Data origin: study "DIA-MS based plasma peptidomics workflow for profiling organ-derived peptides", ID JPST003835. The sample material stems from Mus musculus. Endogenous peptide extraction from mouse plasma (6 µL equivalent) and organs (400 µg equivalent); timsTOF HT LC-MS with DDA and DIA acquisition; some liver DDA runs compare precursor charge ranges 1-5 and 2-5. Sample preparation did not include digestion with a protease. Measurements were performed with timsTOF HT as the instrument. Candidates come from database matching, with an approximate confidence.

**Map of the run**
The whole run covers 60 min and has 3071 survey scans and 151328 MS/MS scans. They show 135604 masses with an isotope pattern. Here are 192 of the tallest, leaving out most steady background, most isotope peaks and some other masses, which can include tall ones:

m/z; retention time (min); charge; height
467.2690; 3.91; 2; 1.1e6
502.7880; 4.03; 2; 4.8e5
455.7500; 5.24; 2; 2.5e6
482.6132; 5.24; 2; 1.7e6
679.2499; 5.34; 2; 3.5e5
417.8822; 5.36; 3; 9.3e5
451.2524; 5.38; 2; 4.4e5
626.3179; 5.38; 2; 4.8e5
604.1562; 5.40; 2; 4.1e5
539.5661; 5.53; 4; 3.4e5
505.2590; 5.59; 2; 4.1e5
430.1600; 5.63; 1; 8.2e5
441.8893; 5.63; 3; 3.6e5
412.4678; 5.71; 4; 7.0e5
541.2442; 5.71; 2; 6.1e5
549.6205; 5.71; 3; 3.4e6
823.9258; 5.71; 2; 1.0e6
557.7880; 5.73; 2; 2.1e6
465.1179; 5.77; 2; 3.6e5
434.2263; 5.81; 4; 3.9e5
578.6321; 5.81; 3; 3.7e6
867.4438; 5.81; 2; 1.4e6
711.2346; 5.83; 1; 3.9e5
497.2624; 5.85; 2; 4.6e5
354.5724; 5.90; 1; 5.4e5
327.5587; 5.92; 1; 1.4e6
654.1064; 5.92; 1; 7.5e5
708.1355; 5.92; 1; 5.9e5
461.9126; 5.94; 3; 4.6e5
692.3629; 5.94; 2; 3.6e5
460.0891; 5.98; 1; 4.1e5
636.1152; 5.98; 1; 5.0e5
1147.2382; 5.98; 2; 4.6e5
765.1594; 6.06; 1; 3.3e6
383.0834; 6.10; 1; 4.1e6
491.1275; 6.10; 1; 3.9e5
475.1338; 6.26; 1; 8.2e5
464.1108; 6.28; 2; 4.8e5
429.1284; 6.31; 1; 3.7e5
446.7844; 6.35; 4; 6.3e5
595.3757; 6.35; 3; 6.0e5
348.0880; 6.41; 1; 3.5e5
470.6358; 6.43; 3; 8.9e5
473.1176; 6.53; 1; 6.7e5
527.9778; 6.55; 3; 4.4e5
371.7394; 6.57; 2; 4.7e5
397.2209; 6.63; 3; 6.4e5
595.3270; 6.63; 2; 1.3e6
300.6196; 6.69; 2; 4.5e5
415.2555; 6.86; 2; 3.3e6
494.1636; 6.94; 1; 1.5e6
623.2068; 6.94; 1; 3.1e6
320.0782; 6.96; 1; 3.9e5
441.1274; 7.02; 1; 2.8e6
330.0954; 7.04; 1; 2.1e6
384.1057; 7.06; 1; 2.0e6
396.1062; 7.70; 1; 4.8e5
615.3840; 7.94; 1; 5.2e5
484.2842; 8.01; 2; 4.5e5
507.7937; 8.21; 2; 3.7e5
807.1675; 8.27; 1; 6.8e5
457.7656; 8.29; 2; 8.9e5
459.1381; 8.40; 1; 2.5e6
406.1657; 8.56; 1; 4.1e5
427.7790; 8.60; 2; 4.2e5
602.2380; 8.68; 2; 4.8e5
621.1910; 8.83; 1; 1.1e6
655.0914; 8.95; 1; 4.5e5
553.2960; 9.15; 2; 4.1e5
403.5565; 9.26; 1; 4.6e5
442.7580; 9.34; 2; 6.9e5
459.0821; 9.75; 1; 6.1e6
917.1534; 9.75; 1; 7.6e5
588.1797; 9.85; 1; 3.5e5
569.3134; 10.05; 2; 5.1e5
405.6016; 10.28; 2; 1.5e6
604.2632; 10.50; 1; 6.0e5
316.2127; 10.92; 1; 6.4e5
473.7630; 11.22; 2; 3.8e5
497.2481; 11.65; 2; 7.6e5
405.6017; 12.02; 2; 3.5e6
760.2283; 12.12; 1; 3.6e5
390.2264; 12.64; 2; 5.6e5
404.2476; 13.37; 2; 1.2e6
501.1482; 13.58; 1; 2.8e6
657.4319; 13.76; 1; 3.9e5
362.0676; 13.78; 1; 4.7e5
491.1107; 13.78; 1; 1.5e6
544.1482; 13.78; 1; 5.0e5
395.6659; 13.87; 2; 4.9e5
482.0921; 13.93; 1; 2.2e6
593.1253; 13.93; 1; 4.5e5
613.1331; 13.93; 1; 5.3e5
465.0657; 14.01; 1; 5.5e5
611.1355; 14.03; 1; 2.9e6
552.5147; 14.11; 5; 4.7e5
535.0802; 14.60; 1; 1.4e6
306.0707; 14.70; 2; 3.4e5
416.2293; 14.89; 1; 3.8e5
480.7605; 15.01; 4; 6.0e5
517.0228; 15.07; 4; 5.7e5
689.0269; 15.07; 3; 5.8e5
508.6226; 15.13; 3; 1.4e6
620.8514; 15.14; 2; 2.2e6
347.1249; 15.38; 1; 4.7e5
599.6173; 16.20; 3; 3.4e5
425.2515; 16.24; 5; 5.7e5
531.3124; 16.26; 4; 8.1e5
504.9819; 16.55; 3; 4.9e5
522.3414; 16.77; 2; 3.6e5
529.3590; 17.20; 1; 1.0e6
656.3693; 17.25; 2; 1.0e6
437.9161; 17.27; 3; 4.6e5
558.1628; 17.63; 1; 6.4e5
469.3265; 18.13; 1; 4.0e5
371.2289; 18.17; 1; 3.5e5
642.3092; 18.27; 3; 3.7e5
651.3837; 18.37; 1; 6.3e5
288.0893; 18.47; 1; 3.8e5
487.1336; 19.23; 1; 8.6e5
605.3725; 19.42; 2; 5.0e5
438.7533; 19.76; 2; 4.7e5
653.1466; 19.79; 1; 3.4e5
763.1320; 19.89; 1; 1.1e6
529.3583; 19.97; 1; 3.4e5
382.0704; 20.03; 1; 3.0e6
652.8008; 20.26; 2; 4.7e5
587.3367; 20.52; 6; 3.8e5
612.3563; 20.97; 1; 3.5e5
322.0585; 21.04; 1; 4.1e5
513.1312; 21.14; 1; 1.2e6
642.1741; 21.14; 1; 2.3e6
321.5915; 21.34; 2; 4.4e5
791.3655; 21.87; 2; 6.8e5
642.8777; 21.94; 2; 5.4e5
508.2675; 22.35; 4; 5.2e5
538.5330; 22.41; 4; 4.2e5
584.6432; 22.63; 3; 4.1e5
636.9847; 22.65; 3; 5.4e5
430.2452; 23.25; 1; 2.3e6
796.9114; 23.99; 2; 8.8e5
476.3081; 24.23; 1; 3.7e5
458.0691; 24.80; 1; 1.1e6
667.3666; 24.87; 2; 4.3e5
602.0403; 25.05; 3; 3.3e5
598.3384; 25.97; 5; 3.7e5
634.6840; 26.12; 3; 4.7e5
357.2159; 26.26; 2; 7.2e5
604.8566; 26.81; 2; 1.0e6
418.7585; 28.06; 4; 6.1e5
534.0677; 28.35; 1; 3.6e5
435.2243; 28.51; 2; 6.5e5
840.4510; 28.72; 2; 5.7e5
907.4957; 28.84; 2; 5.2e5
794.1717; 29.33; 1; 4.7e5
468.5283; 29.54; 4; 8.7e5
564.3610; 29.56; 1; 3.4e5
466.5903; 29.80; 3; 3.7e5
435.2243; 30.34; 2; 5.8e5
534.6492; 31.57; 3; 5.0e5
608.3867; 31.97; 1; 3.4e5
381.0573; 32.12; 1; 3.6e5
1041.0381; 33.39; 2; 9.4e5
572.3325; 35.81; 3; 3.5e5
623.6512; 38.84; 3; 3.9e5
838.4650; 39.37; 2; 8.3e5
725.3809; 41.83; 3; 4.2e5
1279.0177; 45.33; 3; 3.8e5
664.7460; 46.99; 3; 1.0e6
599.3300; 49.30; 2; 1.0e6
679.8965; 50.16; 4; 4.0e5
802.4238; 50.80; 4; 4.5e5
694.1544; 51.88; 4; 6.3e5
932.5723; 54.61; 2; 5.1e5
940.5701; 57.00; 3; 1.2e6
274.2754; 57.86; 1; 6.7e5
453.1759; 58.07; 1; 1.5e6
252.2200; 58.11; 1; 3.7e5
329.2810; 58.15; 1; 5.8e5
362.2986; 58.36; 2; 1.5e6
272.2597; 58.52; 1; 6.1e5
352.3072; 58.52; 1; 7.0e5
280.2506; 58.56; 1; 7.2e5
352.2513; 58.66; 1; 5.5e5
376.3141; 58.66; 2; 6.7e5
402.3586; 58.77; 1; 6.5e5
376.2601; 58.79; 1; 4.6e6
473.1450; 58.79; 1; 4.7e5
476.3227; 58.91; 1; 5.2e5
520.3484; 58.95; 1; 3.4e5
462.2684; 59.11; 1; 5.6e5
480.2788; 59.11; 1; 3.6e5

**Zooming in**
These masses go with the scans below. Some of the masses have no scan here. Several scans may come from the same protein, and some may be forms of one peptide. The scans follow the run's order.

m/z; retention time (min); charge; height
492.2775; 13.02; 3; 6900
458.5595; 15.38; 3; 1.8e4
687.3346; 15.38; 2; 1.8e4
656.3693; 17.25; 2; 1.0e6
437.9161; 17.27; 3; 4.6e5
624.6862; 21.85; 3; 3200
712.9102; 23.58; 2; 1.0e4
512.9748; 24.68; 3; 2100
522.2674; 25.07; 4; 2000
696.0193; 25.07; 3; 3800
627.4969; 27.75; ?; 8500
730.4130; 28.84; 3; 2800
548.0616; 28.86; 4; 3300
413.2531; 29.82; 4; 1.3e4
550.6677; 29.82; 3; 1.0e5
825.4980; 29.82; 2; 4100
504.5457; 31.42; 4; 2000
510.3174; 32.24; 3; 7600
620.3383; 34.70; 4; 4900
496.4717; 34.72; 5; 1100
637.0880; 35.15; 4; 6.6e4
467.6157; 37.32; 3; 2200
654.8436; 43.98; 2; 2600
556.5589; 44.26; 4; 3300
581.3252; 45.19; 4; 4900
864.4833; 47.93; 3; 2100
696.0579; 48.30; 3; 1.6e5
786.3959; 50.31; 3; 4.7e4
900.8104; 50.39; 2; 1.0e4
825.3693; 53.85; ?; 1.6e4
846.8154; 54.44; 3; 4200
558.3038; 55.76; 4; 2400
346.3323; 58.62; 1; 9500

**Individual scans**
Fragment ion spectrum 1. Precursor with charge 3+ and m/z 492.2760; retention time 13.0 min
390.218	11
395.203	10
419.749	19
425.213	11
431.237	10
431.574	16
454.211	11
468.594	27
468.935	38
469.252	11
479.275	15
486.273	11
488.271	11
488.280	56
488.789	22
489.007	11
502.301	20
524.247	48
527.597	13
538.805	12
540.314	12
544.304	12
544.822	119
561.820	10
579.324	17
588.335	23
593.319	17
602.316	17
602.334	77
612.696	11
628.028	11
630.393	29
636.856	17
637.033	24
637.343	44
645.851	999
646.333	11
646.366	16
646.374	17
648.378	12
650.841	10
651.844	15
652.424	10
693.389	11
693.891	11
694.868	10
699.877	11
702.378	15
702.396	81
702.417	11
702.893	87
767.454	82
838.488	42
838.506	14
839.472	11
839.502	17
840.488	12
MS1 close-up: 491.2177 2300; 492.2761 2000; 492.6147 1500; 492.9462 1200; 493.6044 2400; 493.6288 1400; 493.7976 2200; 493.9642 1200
What each peak is: 419.749: y7++, 468.594: y12+++, 479.275: y8-H2O++, 486.273: prec-H2O+++, 488.280: y8++, 502.301: y4+, 544.822: y9++, 602.334: y10++, 630.393: y5+, 637.343: y11-NH3++, 645.851: y11++, 693.389: y12-H2O++, 693.891: y12-H2O++ iso1, 702.396: y12++, 702.893: y12++ iso1, 767.454: y6+, 838.488: y7+
Shortlist:
- ALSDLHAHKLRVD (99%)
From: Hemoglobin subunit alpha (Hba, P01942) (or a close relative)

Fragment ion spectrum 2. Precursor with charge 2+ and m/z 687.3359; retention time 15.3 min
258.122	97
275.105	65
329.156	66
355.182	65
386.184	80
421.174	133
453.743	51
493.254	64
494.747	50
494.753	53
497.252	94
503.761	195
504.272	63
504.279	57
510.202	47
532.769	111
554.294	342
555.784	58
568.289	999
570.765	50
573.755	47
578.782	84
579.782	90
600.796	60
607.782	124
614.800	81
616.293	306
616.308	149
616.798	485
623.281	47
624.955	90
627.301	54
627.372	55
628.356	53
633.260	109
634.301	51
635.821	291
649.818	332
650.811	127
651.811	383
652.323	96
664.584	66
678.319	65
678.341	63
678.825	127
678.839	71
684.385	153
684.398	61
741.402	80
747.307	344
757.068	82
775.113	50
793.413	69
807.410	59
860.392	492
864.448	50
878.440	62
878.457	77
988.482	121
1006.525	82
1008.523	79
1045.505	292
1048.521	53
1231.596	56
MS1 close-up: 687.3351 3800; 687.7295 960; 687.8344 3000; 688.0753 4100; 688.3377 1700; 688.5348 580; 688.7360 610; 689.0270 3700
What each peak is: 258.122: internal AW, 329.156: b3+, 386.184: b4+, 421.174: y4-H2O+, 494.747: y10++, 494.753: b11-H2O++, 497.252: b5-NH3+, 503.761: b11++, 568.289: b12++, 607.782: y12-NH3++, 616.293: y12++, 627.372: b6+, 633.260: y6+, 649.818: b13++, 651.811: y13++, 678.319: prec-H2O++, 678.825: prec-NH3++, 684.385: b7+, 741.402: b8+, 747.307: y8+, 860.392: y9+, 878.457: b9+, 988.482: y10+, 1006.525: b11+, 1045.505: y11+, 1231.596: y12+
Shortlist:
- AAWGKIGGHGAEYG (99%)
From: Hemoglobin subunit alpha (Hba, P01942) (or a close relative)

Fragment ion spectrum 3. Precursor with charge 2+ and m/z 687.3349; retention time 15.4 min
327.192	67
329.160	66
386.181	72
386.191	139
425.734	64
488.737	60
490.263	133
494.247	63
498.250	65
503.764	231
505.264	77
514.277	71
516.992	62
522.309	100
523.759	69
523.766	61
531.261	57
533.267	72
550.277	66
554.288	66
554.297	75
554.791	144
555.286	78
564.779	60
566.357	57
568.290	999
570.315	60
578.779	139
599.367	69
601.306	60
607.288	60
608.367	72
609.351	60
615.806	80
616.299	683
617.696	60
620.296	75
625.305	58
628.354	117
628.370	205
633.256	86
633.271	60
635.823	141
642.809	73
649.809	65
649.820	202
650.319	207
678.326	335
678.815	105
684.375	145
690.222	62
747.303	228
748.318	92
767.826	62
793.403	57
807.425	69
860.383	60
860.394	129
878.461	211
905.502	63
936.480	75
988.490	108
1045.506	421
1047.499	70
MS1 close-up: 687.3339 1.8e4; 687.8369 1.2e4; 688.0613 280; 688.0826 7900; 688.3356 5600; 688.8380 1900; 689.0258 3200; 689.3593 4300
The same precursor as scan 2 and at about the same time. The peaks in common include that scan's b12++, b13++, y6+, y8+, y9+, y10+, y11+ and y12++.
What each peak is: 329.160: b3+, 386.181: b4+, 503.764: b11++, 514.277: b5+, 568.290: b12++, 607.288: y12-H2O++, 609.351: b6-H2O+, 616.299: y12++, 633.256: y6+, 642.809: y13-H2O++, 649.820: b13++, 650.319: b13++ iso1, 678.326: prec-H2O++, 678.815: prec-NH3++, 684.375: b7+, 747.303: y8+, 860.394: y9+, 878.461: b9+, 988.490: y10+, 1045.506: y11+
Shortlist:
- AAWGKIGGHGAEYG (99%)
From: Hemoglobin subunit alpha (Hba, P01942) (or a close relative)

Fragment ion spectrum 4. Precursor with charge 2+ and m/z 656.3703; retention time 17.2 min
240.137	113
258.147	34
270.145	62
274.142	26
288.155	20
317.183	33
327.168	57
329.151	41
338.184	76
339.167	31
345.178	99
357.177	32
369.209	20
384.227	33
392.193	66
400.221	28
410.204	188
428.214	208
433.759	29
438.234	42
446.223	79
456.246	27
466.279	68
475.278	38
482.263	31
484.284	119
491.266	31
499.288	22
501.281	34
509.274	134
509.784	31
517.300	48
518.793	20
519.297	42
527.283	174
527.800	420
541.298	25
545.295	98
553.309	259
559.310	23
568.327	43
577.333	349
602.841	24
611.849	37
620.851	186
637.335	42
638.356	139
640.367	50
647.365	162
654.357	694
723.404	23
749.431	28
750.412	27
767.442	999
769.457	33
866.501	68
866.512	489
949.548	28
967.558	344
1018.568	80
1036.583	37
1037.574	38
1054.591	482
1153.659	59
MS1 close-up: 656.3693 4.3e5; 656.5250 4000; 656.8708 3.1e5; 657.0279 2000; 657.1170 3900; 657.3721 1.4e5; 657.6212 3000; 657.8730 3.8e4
What each peak is: 240.137: b3-H2O+, 258.147: b3+, 270.145: internal VST-H2O, 274.142: internal SVS, 288.155: internal VST, 317.183: a4+, 327.168: b4-H2O+, 338.184: y2+, 345.178: b4+, 384.227: y6++, 428.214: b5-H2O+, 433.759: y7++, 446.223: b5+, 466.279: y3+, 475.278: y8-H2O++, 484.284: y8++, 517.300: a6+, 518.793: y9-H2O++, 527.283: b6-H2O+, 527.800: y9++, 545.295: b6+, 553.309: y4+, 568.327: y10-H2O++, 577.333: y10++, 611.849: y11-H2O++, 620.851: y11++, 637.335: y5-NH3+, 640.367: b7-H2O+, 647.365: prec-H2O++, 654.357: y5+, 749.431: y6-H2O+, 750.412: y6-NH3+, 767.442: y6+, 866.512: y7+, 949.548: y8-H2O+, 967.558: y8+, 1036.583: y9-H2O+, 1037.574: y9-NH3+, 1054.591: y9+, 1153.659: y10+
Shortlist:
- ASVSTVLTSKYR (99%)
From: Hemoglobin subunit alpha (Hba, P01942) (or a close relative)

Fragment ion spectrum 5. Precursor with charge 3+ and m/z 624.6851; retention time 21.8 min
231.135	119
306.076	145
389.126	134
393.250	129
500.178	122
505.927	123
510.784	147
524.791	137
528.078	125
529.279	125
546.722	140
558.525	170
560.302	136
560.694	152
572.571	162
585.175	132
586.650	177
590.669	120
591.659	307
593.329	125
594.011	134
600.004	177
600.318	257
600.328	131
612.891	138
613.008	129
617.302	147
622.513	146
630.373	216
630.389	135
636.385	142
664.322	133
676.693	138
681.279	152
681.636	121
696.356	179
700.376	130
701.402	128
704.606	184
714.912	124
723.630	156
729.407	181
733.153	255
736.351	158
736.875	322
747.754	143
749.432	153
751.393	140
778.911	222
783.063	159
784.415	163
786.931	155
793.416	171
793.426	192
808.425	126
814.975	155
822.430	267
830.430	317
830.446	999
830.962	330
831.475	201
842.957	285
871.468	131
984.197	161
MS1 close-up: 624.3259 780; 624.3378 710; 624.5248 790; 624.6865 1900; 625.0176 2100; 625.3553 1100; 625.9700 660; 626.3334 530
What each peak is: 591.659: y17+++, 630.373: y6+, 636.385: y12++, 778.911: b15++, 786.931: y15++, 830.446: y16++, 842.957: b16++
Shortlist:
- VLSGEDKSNIKAAWGKIG-[Amidated] (90%)
From: Hemoglobin subunit alpha (Hba, P01942) (or a close relative)

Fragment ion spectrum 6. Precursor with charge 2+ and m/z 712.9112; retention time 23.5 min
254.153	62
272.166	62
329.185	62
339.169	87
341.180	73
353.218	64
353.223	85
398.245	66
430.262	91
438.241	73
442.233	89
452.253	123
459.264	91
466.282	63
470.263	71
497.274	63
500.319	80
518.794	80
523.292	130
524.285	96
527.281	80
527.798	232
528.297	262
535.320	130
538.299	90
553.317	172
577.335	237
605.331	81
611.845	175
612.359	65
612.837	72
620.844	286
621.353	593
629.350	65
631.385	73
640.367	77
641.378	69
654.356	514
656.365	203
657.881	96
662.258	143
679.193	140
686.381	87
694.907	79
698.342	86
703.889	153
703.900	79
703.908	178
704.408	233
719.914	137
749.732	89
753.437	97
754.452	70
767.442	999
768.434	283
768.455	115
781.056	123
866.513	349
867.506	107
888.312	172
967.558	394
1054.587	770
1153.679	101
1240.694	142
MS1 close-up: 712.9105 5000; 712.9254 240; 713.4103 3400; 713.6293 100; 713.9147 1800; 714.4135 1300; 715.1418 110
What each peak is: 254.153: b3-H2O+, 353.218: b4-H2O+, 466.282: y3+, 518.794: y9-H2O++, 527.798: y9++, 528.297: y9++ iso1, 535.320: b11-H2O++, 553.317: y4+, 577.335: y10++, 611.845: y11-H2O++, 620.844: y11++, 640.367: b7-H2O+, 654.356: y5+, 656.365: y12++, 703.908: prec-H2O++, 704.408: prec-NH3++, 753.437: b8-H2O+, 767.442: y6+, 866.513: y7+, 967.558: y8+, 1054.587: y9+, 1153.679: y10+, 1240.694: y11+
Shortlist:
- LASVSTVLTSKYR (50%)
- IASVSTVLTSKYR (50%)
The sequence fits with Ile and with Leu.
From: Hemoglobin subunit alpha (Hba, P01942) (or a close relative)

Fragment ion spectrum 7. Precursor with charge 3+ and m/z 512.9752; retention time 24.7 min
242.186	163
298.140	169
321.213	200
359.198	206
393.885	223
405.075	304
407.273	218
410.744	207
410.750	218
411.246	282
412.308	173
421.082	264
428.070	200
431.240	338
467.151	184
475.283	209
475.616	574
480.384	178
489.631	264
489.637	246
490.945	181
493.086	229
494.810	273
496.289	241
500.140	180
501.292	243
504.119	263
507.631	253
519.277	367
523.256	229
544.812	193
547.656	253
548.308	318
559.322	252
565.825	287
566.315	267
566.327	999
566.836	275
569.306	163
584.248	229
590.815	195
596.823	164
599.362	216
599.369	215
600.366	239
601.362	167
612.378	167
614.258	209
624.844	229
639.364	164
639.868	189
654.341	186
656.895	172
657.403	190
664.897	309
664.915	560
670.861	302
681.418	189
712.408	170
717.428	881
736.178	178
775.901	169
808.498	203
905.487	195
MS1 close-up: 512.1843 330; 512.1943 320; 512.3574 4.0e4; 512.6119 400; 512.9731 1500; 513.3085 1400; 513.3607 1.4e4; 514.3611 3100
What each peak is: 242.186: y2-H2O+, 407.273: y3+, 410.744: b7++, 565.825: b10++, 639.364: b11++, 639.868: b11++ iso1, 664.915: y11++, 717.428: y6+
Shortlist:
- AHKLRVDPVNFKL (90%)
From: Hemoglobin subunit alpha (Hba, P01942) (or a close relative)

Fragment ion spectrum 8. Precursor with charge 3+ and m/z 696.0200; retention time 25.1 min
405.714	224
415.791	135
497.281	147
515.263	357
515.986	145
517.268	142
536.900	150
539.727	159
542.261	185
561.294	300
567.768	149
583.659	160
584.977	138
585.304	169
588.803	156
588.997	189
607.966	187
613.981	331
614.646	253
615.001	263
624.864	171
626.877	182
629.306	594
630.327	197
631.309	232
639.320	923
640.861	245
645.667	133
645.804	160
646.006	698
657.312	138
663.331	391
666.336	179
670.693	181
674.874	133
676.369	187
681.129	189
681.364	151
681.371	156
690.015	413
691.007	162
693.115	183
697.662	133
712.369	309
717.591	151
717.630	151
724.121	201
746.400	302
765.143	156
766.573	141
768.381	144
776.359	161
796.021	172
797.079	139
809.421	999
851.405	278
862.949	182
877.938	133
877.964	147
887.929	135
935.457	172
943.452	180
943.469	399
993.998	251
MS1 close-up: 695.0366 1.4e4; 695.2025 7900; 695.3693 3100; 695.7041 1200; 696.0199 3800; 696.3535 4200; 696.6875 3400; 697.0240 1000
What each peak is: 515.263: b10++, 542.261: y5+, 588.803: b11++, 639.320: b12++, 690.015: prec-H2O+++, 712.369: y7+, 746.400: b7+, 809.421: y8+, 851.405: y16++, 943.469: y18++, 993.998: y19++
Shortlist:
- VTLASHHPADFTPAVHASLD (90%)
From: Hemoglobin subunit alpha (Hba, P01942) (or a close relative)

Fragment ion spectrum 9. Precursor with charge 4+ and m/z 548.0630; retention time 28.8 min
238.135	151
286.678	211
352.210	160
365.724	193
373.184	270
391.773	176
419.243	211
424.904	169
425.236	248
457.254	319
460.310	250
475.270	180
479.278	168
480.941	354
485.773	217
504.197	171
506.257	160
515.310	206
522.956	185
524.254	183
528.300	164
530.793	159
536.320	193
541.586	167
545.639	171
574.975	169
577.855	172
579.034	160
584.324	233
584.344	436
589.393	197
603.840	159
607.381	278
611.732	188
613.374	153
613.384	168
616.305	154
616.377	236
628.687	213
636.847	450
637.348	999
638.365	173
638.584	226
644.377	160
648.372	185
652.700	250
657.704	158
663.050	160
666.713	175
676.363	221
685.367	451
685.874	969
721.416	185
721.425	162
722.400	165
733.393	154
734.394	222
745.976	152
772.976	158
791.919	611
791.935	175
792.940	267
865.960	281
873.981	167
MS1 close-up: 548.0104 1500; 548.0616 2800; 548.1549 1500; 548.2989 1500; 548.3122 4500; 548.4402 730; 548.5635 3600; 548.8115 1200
What each peak is: 352.210: y6-H2O++, 424.904: b11+++, 425.236: b11+++ iso1, 457.254: b12+++, 460.310: y4+, 524.254: b5+, 607.381: y5+, 636.847: b11++, 644.377: y11++, 657.704: b17+++, 663.050: y17+++, 676.363: b12-H2O++, 685.367: b12++, 721.425: y6+, 791.919: b14++
Shortlist:
- SDLHAHKLRVDPVNFKLLS (99%)
From: Hemoglobin subunit alpha (Hba, P01942) (or a close relative)

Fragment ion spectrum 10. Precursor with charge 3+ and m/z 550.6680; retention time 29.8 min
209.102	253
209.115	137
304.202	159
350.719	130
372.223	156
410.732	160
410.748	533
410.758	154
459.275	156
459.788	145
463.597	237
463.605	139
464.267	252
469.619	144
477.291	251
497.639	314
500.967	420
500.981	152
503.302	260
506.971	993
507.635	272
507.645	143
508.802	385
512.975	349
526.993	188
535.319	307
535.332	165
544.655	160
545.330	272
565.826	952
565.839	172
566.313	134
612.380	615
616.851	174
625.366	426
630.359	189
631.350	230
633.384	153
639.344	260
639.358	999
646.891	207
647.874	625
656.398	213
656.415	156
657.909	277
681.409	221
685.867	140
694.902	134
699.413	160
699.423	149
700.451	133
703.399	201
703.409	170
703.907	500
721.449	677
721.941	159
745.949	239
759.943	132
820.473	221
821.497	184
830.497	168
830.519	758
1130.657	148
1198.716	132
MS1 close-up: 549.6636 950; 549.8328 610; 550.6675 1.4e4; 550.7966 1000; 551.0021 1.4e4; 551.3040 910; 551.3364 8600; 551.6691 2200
Compared with scan 7, the neutral mass is about 113.08 Da heavier. The peaks in common include that scan's b7++, b10++ and b11++. Shifted by that mass, divided by the ion's charge: scan 7's y6+ to 830.519 (y7+ here), y11++ to 721.449 (y12++ here).
What each peak is: 209.102: b2+, 410.748: b7++, 459.275: b8++, 464.267: y8-H2O++, 503.302: internal NFKL, 508.802: b9++, 544.655: prec-H2O+++, 565.826: b10++, 630.359: b11-H2O++, 639.358: b11++, 694.902: b12-NH3++, 699.423: internal PVNFKL, 703.409: b12++, 721.449: y12++, 759.943: b13++, 820.473: b7+, 830.519: y7+, 1130.657: b10+
Shortlist:
- AHKLRVDPVNFKLL (99%)
From: Hemoglobin subunit alpha (Hba, P01942) (or a close relative)

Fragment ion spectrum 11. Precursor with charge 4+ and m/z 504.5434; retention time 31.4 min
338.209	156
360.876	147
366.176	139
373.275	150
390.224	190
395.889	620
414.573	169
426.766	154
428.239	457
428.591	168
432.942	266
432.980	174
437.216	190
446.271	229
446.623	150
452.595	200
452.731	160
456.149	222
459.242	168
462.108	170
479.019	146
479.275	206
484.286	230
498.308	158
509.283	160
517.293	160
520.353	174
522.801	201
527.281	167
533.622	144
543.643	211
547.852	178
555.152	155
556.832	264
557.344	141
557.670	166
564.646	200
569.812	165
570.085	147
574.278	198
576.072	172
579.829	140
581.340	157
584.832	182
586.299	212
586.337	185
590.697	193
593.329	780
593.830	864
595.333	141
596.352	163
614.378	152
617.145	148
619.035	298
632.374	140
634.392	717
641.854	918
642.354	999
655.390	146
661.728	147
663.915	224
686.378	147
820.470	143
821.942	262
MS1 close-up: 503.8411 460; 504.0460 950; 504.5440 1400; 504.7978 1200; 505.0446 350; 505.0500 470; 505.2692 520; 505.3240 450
Relative to scan 10, the neutral mass is about 365.16 Da heavier. Moved by the same mass, divided by the ion's charge: scan 10's b2+ to 574.278 (b5+ here), b7++ to 593.329 (b10++ here), b8++ to 641.854 (b11++ here), b11++ to 821.942 (b14++ here).
What each peak is: 366.176: b3+, 373.275: y3+, 395.889: b10+++, 428.239: b11+++, 437.216: b4+, 484.286: internal LRVD, 520.353: y4+, 522.801: y9++, 574.278: b5+, 586.337: internal PVNFK, 593.329: b10++, 593.830: b10++ iso1, 596.352: y15+++, 634.392: y5+, 641.854: b11++, 642.354: b11++ iso1, 821.942: b14++
Shortlist:
- DLHAHKLRVDPVNFKLL (99%)
From: Hemoglobin subunit alpha (Hba, P01942) (or a close relative)

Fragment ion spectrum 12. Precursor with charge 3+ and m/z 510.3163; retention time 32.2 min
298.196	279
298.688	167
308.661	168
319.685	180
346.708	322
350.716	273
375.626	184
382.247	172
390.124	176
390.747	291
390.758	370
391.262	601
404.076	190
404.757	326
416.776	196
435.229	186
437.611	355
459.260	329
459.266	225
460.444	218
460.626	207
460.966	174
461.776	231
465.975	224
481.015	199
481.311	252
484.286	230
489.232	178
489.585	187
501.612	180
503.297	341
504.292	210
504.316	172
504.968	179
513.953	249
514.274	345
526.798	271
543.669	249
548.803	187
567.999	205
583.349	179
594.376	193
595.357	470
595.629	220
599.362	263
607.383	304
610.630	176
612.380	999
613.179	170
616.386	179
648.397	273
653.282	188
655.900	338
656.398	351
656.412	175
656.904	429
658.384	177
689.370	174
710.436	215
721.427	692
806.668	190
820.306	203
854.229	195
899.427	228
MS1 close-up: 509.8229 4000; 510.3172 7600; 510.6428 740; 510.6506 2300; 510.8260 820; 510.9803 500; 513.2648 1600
Against scan 9, the neutral mass is about 660.30 Da lighter. Recurring here: that scan's y5+ and y6+. Shifted by that mass, divided by the ion's charge: that scan's b14++ to 461.776 (b8++ here).
What each peak is: 346.708: b6-NH3++, 404.757: b7++, 461.776: b8++, 484.286: internal LRVD, 503.297: internal NFKL, 504.316: prec-H2O+++, 526.798: b9-NH3++, 594.376: b5-H2O+, 595.357: b5-NH3+, 599.362: b10++, 607.383: y5+, 612.380: b5+, 655.900: b11++, 656.398: b11++ iso1, 656.904: b11++ iso2, 721.427: y6+
Shortlist:
- KLRVDPVNFKLLS (90%)
From: Hemoglobin subunit alpha (Hba, P01942) (or a close relative)

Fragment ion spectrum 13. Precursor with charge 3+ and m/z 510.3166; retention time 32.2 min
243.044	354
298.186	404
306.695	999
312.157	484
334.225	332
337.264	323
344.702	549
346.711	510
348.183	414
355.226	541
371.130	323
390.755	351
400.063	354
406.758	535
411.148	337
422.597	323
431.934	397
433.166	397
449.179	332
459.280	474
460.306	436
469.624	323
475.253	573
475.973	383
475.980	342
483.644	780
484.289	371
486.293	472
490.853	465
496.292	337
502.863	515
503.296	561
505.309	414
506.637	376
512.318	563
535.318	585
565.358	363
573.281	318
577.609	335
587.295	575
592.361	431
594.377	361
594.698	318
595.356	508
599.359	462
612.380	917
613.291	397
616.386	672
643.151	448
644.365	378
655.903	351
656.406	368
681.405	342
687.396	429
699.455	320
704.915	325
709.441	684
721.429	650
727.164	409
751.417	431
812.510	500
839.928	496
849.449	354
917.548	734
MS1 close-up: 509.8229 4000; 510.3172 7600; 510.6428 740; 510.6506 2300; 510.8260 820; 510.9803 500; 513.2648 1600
The same precursor as scan 12 and at about the same time. Shared peaks include that scan's b5+, b10++, b11++ and y6+.
What each peak is: 298.186: b5-NH3++, 306.695: b5++, 312.157: internal VDP, 346.711: b6-NH3++, 355.226: b6++, 459.280: y8++, 460.306: y4+, 484.289: internal LRVD, 503.296: internal NFKL, 535.318: b9++, 594.377: b5-H2O+, 595.356: b5-NH3+, 599.359: b10++, 612.380: b5+, 644.365: y11++, 655.903: b11++, 656.406: b11++ iso1, 709.441: b6+, 721.429: y6+, 917.548: y8+
Shortlist:
- KLRVDPVNFKLLS (99%)
From: Hemoglobin subunit alpha (Hba, P01942) (or a close relative)

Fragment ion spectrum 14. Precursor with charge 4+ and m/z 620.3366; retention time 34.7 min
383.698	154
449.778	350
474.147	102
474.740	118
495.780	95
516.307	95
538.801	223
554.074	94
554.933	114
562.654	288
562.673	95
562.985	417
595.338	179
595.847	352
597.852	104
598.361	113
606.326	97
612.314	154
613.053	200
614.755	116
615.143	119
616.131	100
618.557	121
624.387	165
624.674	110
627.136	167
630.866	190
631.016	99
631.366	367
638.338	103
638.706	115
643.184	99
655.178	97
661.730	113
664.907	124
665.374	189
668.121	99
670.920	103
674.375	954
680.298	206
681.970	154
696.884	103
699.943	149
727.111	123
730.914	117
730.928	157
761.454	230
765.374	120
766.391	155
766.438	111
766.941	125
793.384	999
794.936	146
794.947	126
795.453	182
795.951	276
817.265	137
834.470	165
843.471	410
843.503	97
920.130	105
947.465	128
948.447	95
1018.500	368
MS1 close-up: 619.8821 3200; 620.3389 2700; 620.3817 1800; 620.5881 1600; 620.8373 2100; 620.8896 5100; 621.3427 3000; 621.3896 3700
What each peak is: 538.801: y9++, 562.654: y16+++, 562.985: y16+++ iso1, 595.338: y10++, 624.387: y5+, 630.866: y11++, 665.374: y12-H2O++, 674.375: y12++, 680.298: b7+, 730.914: y13++, 761.454: y6+, 766.438: y14++, 766.941: y14++ iso1, 793.384: b8+, 794.947: y15++, 795.453: y15++ iso1, 795.951: y15++ iso2, 834.470: y16-H2O++, 843.471: y16++, 947.465: b10+, 1018.500: b11+
Shortlist:
- AAGHLDDLPGALSALSDLHAHKLR (90%)
From: Hemoglobin subunit alpha (Hba, P01942) (or a close relative)

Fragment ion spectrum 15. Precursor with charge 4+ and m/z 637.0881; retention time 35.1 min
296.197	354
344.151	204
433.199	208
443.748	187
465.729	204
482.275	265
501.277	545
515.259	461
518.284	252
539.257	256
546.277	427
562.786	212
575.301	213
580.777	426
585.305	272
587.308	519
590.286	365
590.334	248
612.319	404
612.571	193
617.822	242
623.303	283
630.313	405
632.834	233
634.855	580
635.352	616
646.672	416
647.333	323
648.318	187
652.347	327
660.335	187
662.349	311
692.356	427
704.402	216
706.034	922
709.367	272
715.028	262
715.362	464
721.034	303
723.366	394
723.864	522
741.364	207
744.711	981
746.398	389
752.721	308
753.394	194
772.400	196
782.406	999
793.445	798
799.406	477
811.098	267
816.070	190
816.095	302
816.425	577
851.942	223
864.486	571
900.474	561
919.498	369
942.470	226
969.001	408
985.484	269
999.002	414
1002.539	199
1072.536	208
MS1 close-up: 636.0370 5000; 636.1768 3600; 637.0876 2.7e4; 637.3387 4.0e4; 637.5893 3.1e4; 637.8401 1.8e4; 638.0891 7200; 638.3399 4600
What each peak is: 296.197: b3-H2O+, 501.277: y9++, 515.259: b10++, 612.319: y23++++, 612.571: y23++++ iso1, 630.313: b12-H2O++, 632.834: prec-NH3++++, 634.855: y12++, 635.352: y12++ iso1, 721.034: y20+++, 723.366: b14++, 723.864: b14++ iso1, 744.711: y21+++, 746.398: b7+, 782.406: y22+++, 793.445: y7+, 816.095: y23+++, 816.425: y15++, 851.942: y16++, 864.486: y8+, 900.474: y17++, 969.001: y18++, 1072.536: y20-NH3++
Shortlist:
- VTLASHHPADFTPAVHASLDKFLA (50%)
- VTLASHHPADFTPAVHASLDKFIA (50%)
The sequence fits with Ile and with Leu.
From: Hemoglobin subunit alpha (Hba, P01942) (or a close relative)

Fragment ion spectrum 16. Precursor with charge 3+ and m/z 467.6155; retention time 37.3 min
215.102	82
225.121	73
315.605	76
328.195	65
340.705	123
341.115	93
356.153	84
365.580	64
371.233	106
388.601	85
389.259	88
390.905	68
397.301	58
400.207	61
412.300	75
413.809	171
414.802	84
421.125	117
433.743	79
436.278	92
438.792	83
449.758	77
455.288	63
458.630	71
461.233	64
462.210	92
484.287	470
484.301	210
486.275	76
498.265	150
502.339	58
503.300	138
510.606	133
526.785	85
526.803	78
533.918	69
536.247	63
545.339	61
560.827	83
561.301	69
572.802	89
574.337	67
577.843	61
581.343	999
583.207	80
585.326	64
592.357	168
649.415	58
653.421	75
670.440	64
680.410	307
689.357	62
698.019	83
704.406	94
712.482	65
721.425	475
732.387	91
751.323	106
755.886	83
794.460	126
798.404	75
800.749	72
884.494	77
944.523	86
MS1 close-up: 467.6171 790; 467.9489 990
Relative to scan 12, this peptide measures about 128.10 Da lighter. The peaks in common include scan 12's y6+. Moved by the same mass, divided by the ion's charge: scan 12's b5+ to 484.287 (b4+ here), b7++ to 340.705 (b6++ here).
What each peak is: 340.705: b6++, 484.287: b4+, 502.339: internal FKLL, 503.300: internal NFKL, 526.803: b9-NH3++, 581.343: b5+, 680.410: b6+, 704.406: y6-NH3+, 721.425: y6+, 794.460: b7+
Shortlist:
- LRVDPVNFKLLS (90%)
From: Hemoglobin subunit alpha (Hba, P01942) (or a close relative)

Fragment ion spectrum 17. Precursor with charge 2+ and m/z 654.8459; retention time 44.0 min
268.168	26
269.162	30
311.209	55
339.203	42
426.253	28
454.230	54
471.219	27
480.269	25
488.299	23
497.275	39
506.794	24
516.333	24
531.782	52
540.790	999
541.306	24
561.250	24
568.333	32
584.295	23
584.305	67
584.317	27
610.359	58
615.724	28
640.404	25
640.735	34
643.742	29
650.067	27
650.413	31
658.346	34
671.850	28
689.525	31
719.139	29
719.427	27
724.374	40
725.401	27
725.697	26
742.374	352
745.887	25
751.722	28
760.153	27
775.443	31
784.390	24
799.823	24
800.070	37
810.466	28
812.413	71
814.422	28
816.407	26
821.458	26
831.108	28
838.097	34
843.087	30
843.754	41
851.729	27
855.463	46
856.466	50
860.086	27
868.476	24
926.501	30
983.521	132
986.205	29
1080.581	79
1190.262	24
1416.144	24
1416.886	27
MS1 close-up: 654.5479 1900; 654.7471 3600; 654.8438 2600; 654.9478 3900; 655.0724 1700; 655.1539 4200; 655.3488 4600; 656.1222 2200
What each peak is: 268.168: internal LPG, 269.162: y2+, 339.203: internal LPGA, 454.230: b5+, 471.219: y4+, 497.275: internal PGALSA, 531.782: y11-H2O++, 540.790: y11++, 584.305: y5+, 724.374: y7-H2O+, 742.374: y7+, 855.463: y8+, 856.466: y8+ iso1, 926.501: y9+, 983.521: y10+, 1080.581: y11+
Shortlist:
- DLPGALSALSDLH (99%)
From: Hemoglobin subunit alpha (Hba, P01942) (or a close relative)

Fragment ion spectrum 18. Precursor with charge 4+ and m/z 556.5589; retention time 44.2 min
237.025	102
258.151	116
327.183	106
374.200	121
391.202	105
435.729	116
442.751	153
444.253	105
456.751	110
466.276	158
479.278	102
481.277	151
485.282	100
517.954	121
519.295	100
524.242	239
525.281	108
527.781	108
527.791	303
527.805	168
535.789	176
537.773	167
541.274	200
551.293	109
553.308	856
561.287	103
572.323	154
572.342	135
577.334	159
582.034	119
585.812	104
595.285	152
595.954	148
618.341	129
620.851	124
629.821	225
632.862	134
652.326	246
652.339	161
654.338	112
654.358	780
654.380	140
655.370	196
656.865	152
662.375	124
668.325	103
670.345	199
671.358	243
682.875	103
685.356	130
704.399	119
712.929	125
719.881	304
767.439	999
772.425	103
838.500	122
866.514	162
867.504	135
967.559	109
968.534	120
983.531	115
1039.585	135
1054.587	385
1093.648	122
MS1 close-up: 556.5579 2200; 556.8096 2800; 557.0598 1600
What each peak is: 391.202: b4-H2O+, 456.751: b8++, 466.276: y3+, 519.295: y9-NH3++, 524.242: b5+, 527.805: y9++, 535.789: b10++, 553.308: y4+, 577.334: y10++, 620.851: y11++, 652.339: b6+, 654.358: y5+, 670.345: b13-H2O++, 704.399: y13-NH3++, 719.881: b14-H2O++, 767.439: y6+, 866.514: y7+, 967.559: y8+, 983.531: b9+, 1054.587: y9+
Shortlist:
- HASLDKFLASVSTVLTSKYR (50%)
- HASLDKFIASVSTVLTSKYR (50%)
The sequence fits with Ile and with Leu.
From: Hemoglobin subunit alpha (Hba, P01942) (or a close relative)

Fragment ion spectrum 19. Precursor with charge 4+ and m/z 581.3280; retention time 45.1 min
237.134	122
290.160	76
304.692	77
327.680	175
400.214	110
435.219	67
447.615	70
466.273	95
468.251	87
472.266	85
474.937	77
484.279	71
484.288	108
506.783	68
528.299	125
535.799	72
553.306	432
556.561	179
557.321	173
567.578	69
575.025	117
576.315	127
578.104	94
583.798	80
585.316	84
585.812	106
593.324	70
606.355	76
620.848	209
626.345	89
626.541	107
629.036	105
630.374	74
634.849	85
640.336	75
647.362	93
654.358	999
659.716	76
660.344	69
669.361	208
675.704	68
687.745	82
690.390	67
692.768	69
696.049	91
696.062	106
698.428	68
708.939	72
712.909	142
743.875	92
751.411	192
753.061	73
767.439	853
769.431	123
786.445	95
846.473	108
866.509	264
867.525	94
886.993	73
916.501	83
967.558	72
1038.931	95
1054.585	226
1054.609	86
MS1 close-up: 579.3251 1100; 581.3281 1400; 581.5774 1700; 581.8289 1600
What each peak is: 237.134: b2+, 290.160: b3-H2O+, 327.680: y5++, 466.273: y3+, 484.279: y8++, 553.306: y4+, 556.561: y20++++, 576.315: b11-H2O++, 585.316: b11++, 585.812: b11++ iso1, 620.848: y11++, 626.345: b12-NH3++, 634.849: b12++, 647.362: y12-H2O++, 654.358: y5+, 669.361: b13-H2O++, 696.062: y19+++, 712.909: y13++, 751.411: b7+, 767.439: y6+, 769.431: b15-H2O++, 786.445: y14++, 866.509: y7+, 967.558: y8+, 1054.585: y9+
Shortlist:
- VHASLDKFLASVSTVLTSKYR (50%)
- VHASLDKFIASVSTVLTSKYR (50%)
The sequence fits with Ile and with Leu.
From: Hemoglobin subunit alpha (Hba, P01942) (or a close relative)

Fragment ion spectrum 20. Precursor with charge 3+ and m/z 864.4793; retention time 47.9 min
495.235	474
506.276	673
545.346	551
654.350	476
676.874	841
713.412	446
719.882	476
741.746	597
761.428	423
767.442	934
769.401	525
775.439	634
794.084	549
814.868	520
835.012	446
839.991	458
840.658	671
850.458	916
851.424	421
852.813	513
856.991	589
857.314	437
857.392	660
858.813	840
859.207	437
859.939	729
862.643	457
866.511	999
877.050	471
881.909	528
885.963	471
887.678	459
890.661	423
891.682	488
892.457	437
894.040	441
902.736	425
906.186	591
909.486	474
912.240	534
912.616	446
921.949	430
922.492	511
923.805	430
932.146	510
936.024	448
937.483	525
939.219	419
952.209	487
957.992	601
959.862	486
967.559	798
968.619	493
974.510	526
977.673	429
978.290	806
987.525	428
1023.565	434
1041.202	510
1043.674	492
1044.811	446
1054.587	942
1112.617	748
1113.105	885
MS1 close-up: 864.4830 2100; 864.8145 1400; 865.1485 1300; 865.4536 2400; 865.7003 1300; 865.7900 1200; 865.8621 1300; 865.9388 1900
What each peak is: 506.276: b5+, 654.350: y5+, 719.882: b14++, 767.442: y6+, 858.813: prec-NH3+++, 866.511: y7+, 892.457: b9+, 967.559: y8+, 1054.587: y9+
Shortlist:
- TPAVHASLDKFLASVSTVLTSKYR (45%)
- TPAVHASLDKFIASVSTVLTSKYR (45%)
The sequence fits with Ile and with Leu.
From: Hemoglobin subunit alpha (Hba, P01942) (or a close relative)

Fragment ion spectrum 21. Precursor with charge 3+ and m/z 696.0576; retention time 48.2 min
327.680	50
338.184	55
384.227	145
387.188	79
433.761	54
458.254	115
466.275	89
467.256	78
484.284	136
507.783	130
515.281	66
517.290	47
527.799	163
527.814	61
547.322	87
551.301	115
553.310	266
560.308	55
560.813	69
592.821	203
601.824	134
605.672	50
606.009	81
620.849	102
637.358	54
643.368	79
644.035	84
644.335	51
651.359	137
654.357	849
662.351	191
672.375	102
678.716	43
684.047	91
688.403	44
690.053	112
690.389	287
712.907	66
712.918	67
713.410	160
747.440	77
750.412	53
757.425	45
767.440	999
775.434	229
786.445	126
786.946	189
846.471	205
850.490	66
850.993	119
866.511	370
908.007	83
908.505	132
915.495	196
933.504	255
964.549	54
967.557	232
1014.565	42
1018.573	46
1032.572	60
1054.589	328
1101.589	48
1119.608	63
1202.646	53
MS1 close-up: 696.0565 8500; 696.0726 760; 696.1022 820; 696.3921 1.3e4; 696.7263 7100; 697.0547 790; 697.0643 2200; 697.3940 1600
What each peak is: 327.680: y5++, 338.184: y2+, 384.227: y6++, 387.188: b4+, 433.761: y7++, 458.254: b9-H2O++, 466.275: y3+, 467.256: b9++, 484.284: y8++, 507.783: b10-H2O++, 515.281: b5+, 527.799: y9++, 551.301: b11-H2O++, 553.310: y4+, 560.308: b11++, 560.813: b11++ iso1, 601.824: b12-H2O++, 605.672: y16+++, 606.009: y16+++ iso1, 620.849: y11++, 643.368: y17+++, 644.335: b6-H2O+, 651.359: b13-H2O++, 654.357: y5+, 662.351: b6+, 672.375: y18+++, 690.053: prec-H2O+++, 690.389: prec-NH3+++, 712.907: y13++, 747.440: a7+, 750.412: y6-NH3+, 757.425: b7-H2O+, 767.440: y6+, 775.434: b7+, 786.445: y14++, 786.946: y14++ iso1, 846.471: b8+, 850.490: y15++, 850.993: y15++ iso1, 866.511: y7+, 908.007: y16++, 908.505: y16++ iso1, 915.495: b9-H2O+, 933.504: b9+, 964.549: y17++, 967.557: y8+, 1014.565: b10-H2O+, 1032.572: b10+, 1054.589: y9+, 1101.589: b11-H2O+, 1119.608: b11+, 1202.646: b12-H2O+
Shortlist:
- ASLDKFLASVSTVLTSKYR (50%)
- ASLDKFIASVSTVLTSKYR (50%)
The sequence fits with Ile and with Leu.
From: Hemoglobin subunit alpha (Hba, P01942) (or a close relative)

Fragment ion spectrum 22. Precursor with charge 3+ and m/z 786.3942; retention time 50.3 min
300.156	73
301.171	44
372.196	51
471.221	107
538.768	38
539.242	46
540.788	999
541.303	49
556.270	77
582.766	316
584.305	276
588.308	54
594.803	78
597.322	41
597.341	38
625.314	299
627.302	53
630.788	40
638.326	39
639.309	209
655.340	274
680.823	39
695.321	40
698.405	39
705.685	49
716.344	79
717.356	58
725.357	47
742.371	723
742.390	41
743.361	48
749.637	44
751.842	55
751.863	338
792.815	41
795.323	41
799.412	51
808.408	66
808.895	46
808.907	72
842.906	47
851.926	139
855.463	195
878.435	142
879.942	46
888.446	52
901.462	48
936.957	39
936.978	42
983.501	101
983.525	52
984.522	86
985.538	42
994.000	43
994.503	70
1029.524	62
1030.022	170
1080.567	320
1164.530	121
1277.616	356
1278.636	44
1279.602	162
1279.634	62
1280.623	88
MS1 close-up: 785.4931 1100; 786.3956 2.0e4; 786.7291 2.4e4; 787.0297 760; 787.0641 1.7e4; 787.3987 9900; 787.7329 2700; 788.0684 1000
Compared with scan 17, the neutral mass is about 1048.48 Da heavier. Shared peaks include that scan's y4+, y5+, y7+, y8+, y10+, y11+ and y11++.
What each peak is: 300.156: b3+, 471.221: y4+, 539.242: b6-NH3+, 540.788: y11++, 556.270: b6+, 582.766: b12++, 584.305: y5+, 597.322: y12++, 627.302: b7+, 630.788: b13-NH3++, 639.309: b13++, 655.340: y6+, 716.344: b15++, 742.371: y7+, 743.361: b16-NH3++, 751.863: b16++, 799.412: b17-H2O++, 808.408: b17++, 808.907: b17++ iso1, 842.906: b18-H2O++, 851.926: b18++, 855.463: y8+, 878.435: b19-H2O++, 901.462: y18++, 936.978: y19++, 983.525: y10+, 994.000: y20++, 994.503: y20++ iso1, 1029.524: y21++, 1080.567: y11+, 1164.530: b12+, 1277.616: b13+
Shortlist:
- DALANAAGHLDDLPGALSALSDLH (99%)
From: a variant or close relative of Hemoglobin subunit alpha (Hba, P01942)

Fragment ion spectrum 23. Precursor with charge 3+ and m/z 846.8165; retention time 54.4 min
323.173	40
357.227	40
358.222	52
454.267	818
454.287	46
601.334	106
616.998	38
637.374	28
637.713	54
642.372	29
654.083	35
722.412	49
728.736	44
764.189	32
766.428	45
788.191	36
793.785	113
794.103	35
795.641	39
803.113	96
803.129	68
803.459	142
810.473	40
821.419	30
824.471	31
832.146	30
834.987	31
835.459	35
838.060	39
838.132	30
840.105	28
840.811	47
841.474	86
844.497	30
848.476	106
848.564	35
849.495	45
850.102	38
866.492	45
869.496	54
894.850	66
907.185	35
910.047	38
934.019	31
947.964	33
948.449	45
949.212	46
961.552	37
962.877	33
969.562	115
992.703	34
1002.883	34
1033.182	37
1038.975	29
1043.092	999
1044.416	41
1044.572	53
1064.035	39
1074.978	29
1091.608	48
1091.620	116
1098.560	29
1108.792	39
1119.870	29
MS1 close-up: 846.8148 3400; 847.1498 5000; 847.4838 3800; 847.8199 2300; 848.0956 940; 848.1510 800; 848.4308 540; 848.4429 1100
What each peak is: 323.173: internal PPQ, 454.267: y4+, 601.334: y5+, 803.459: b14-NH3++, 834.987: y14++, 840.811: prec-H2O+++, 869.496: b15++, 969.562: b17++, 1043.092: b18++, 1091.620: b19++
Shortlist:
- VAQDTKNILEKILRDSIFPPQI (60%)
- anything else (40%)
From: Immunity-related GTPase family M protein 1 (Irgm1, Q60766), if the peptide is right

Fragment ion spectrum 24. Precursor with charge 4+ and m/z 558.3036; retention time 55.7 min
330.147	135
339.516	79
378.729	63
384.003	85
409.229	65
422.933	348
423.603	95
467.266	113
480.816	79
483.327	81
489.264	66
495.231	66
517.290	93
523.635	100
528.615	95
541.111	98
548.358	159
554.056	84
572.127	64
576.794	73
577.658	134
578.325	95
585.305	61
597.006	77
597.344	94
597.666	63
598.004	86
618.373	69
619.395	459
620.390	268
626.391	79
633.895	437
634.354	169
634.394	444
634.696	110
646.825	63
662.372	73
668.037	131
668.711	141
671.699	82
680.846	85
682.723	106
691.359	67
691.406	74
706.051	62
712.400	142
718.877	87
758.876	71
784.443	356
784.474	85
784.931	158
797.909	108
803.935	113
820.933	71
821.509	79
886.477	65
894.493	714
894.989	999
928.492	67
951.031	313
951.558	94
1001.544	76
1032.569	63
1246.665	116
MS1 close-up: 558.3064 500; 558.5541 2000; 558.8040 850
What each peak is: 330.147: b3+, 378.729: y6++, 422.933: y11+++, 548.358: y4+, 554.056: prec-NH3++++, 577.658: y14+++, 619.395: y5+, 633.895: y11++, 634.354: y16+++, 634.394: y11++ iso1, 668.037: y17+++, 691.406: y12++, 784.443: y13++, 797.909: b14-NH3++, 894.493: y15++, 894.989: y15++ iso1, 951.031: y16++, 1001.544: y17++
Shortlist:
- PMTLGYWDIRGLAHAIRLF (99%)
From: Glutathione S-transferase Mu 7 (Gstm7, Q80W21)

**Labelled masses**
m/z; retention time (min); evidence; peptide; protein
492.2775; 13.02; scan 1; ALSDLHAHKLRVD; Hba (or a close relative)
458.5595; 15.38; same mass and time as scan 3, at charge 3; AAWGKIGGHGAEYG; Hba (or a close relative)
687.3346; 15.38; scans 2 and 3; AAWGKIGGHGAEYG; Hba (or a close relative)
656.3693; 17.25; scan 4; ASVSTVLTSKYR; Hba (or a close relative)
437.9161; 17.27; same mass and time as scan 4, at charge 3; ASVSTVLTSKYR; Hba (or a close relative)
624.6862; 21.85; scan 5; VLSGEDKSNIKAAWGKIG-[Amidated]; Hba (or a close relative)
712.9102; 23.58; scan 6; LASVSTVLTSKYR (I or L uncertain); Hba (or a close relative)
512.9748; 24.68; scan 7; AHKLRVDPVNFKL; Hba (or a close relative)
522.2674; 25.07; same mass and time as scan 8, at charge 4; VTLASHHPADFTPAVHASLD; Hba (or a close relative)
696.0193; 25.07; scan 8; VTLASHHPADFTPAVHASLD; Hba (or a close relative)
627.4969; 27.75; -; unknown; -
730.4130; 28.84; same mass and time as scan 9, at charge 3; SDLHAHKLRVDPVNFKLLS; Hba (or a close relative)
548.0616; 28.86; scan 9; SDLHAHKLRVDPVNFKLLS; Hba (or a close relative)
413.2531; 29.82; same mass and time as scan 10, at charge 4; AHKLRVDPVNFKLL; Hba (or a close relative)
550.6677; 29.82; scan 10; AHKLRVDPVNFKLL; Hba (or a close relative)
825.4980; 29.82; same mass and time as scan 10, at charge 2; AHKLRVDPVNFKLL; Hba (or a close relative)
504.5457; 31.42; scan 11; DLHAHKLRVDPVNFKLL; Hba (or a close relative)
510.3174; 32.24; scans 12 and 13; KLRVDPVNFKLLS; Hba (or a close relative)
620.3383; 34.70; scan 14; AAGHLDDLPGALSALSDLHAHKLR; Hba (or a close relative)
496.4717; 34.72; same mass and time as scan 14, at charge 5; AAGHLDDLPGALSALSDLHAHKLR; Hba (or a close relative)
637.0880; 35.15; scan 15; VTLASHHPADFTPAVHASLDKFLA (I or L uncertain); Hba (or a close relative)
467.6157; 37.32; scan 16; LRVDPVNFKLLS; Hba (or a close relative)
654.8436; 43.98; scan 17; DLPGALSALSDLH; Hba (or a close relative)
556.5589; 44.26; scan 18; HASLDKFLASVSTVLTSKYR (I or L uncertain); Hba (or a close relative)
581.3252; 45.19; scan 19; VHASLDKFLASVSTVLTSKYR (I or L uncertain); Hba (or a close relative)
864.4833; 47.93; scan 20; TPAVHASLDKFLASVSTVLTSKYR (I or L uncertain); Hba (or a close relative)
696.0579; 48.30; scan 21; ASLDKFLASVSTVLTSKYR (I or L uncertain); Hba (or a close relative)
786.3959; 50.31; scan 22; DALANAAGHLDDLPGALSALSDLH; a variant or close relative of Hba
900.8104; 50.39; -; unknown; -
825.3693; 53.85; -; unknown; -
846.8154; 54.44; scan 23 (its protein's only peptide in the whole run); VAQDTKNILEKILRDSIFPPQI (uncertain); Irgm1, if the peptide is right (rests on one peptide)
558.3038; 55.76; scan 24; PMTLGYWDIRGLAHAIRLF; Gstm7
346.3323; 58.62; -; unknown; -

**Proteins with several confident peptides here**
- Scans 1, 2, 3, 4, 5, 6, 7, 8, 9, 10, 11, 12, 13, 14, 15, 16, 17, 18, 19, 20, 21 and 22: 20 peptides of Hemoglobin subunit alpha (Hba, P01942) or of its close relatives.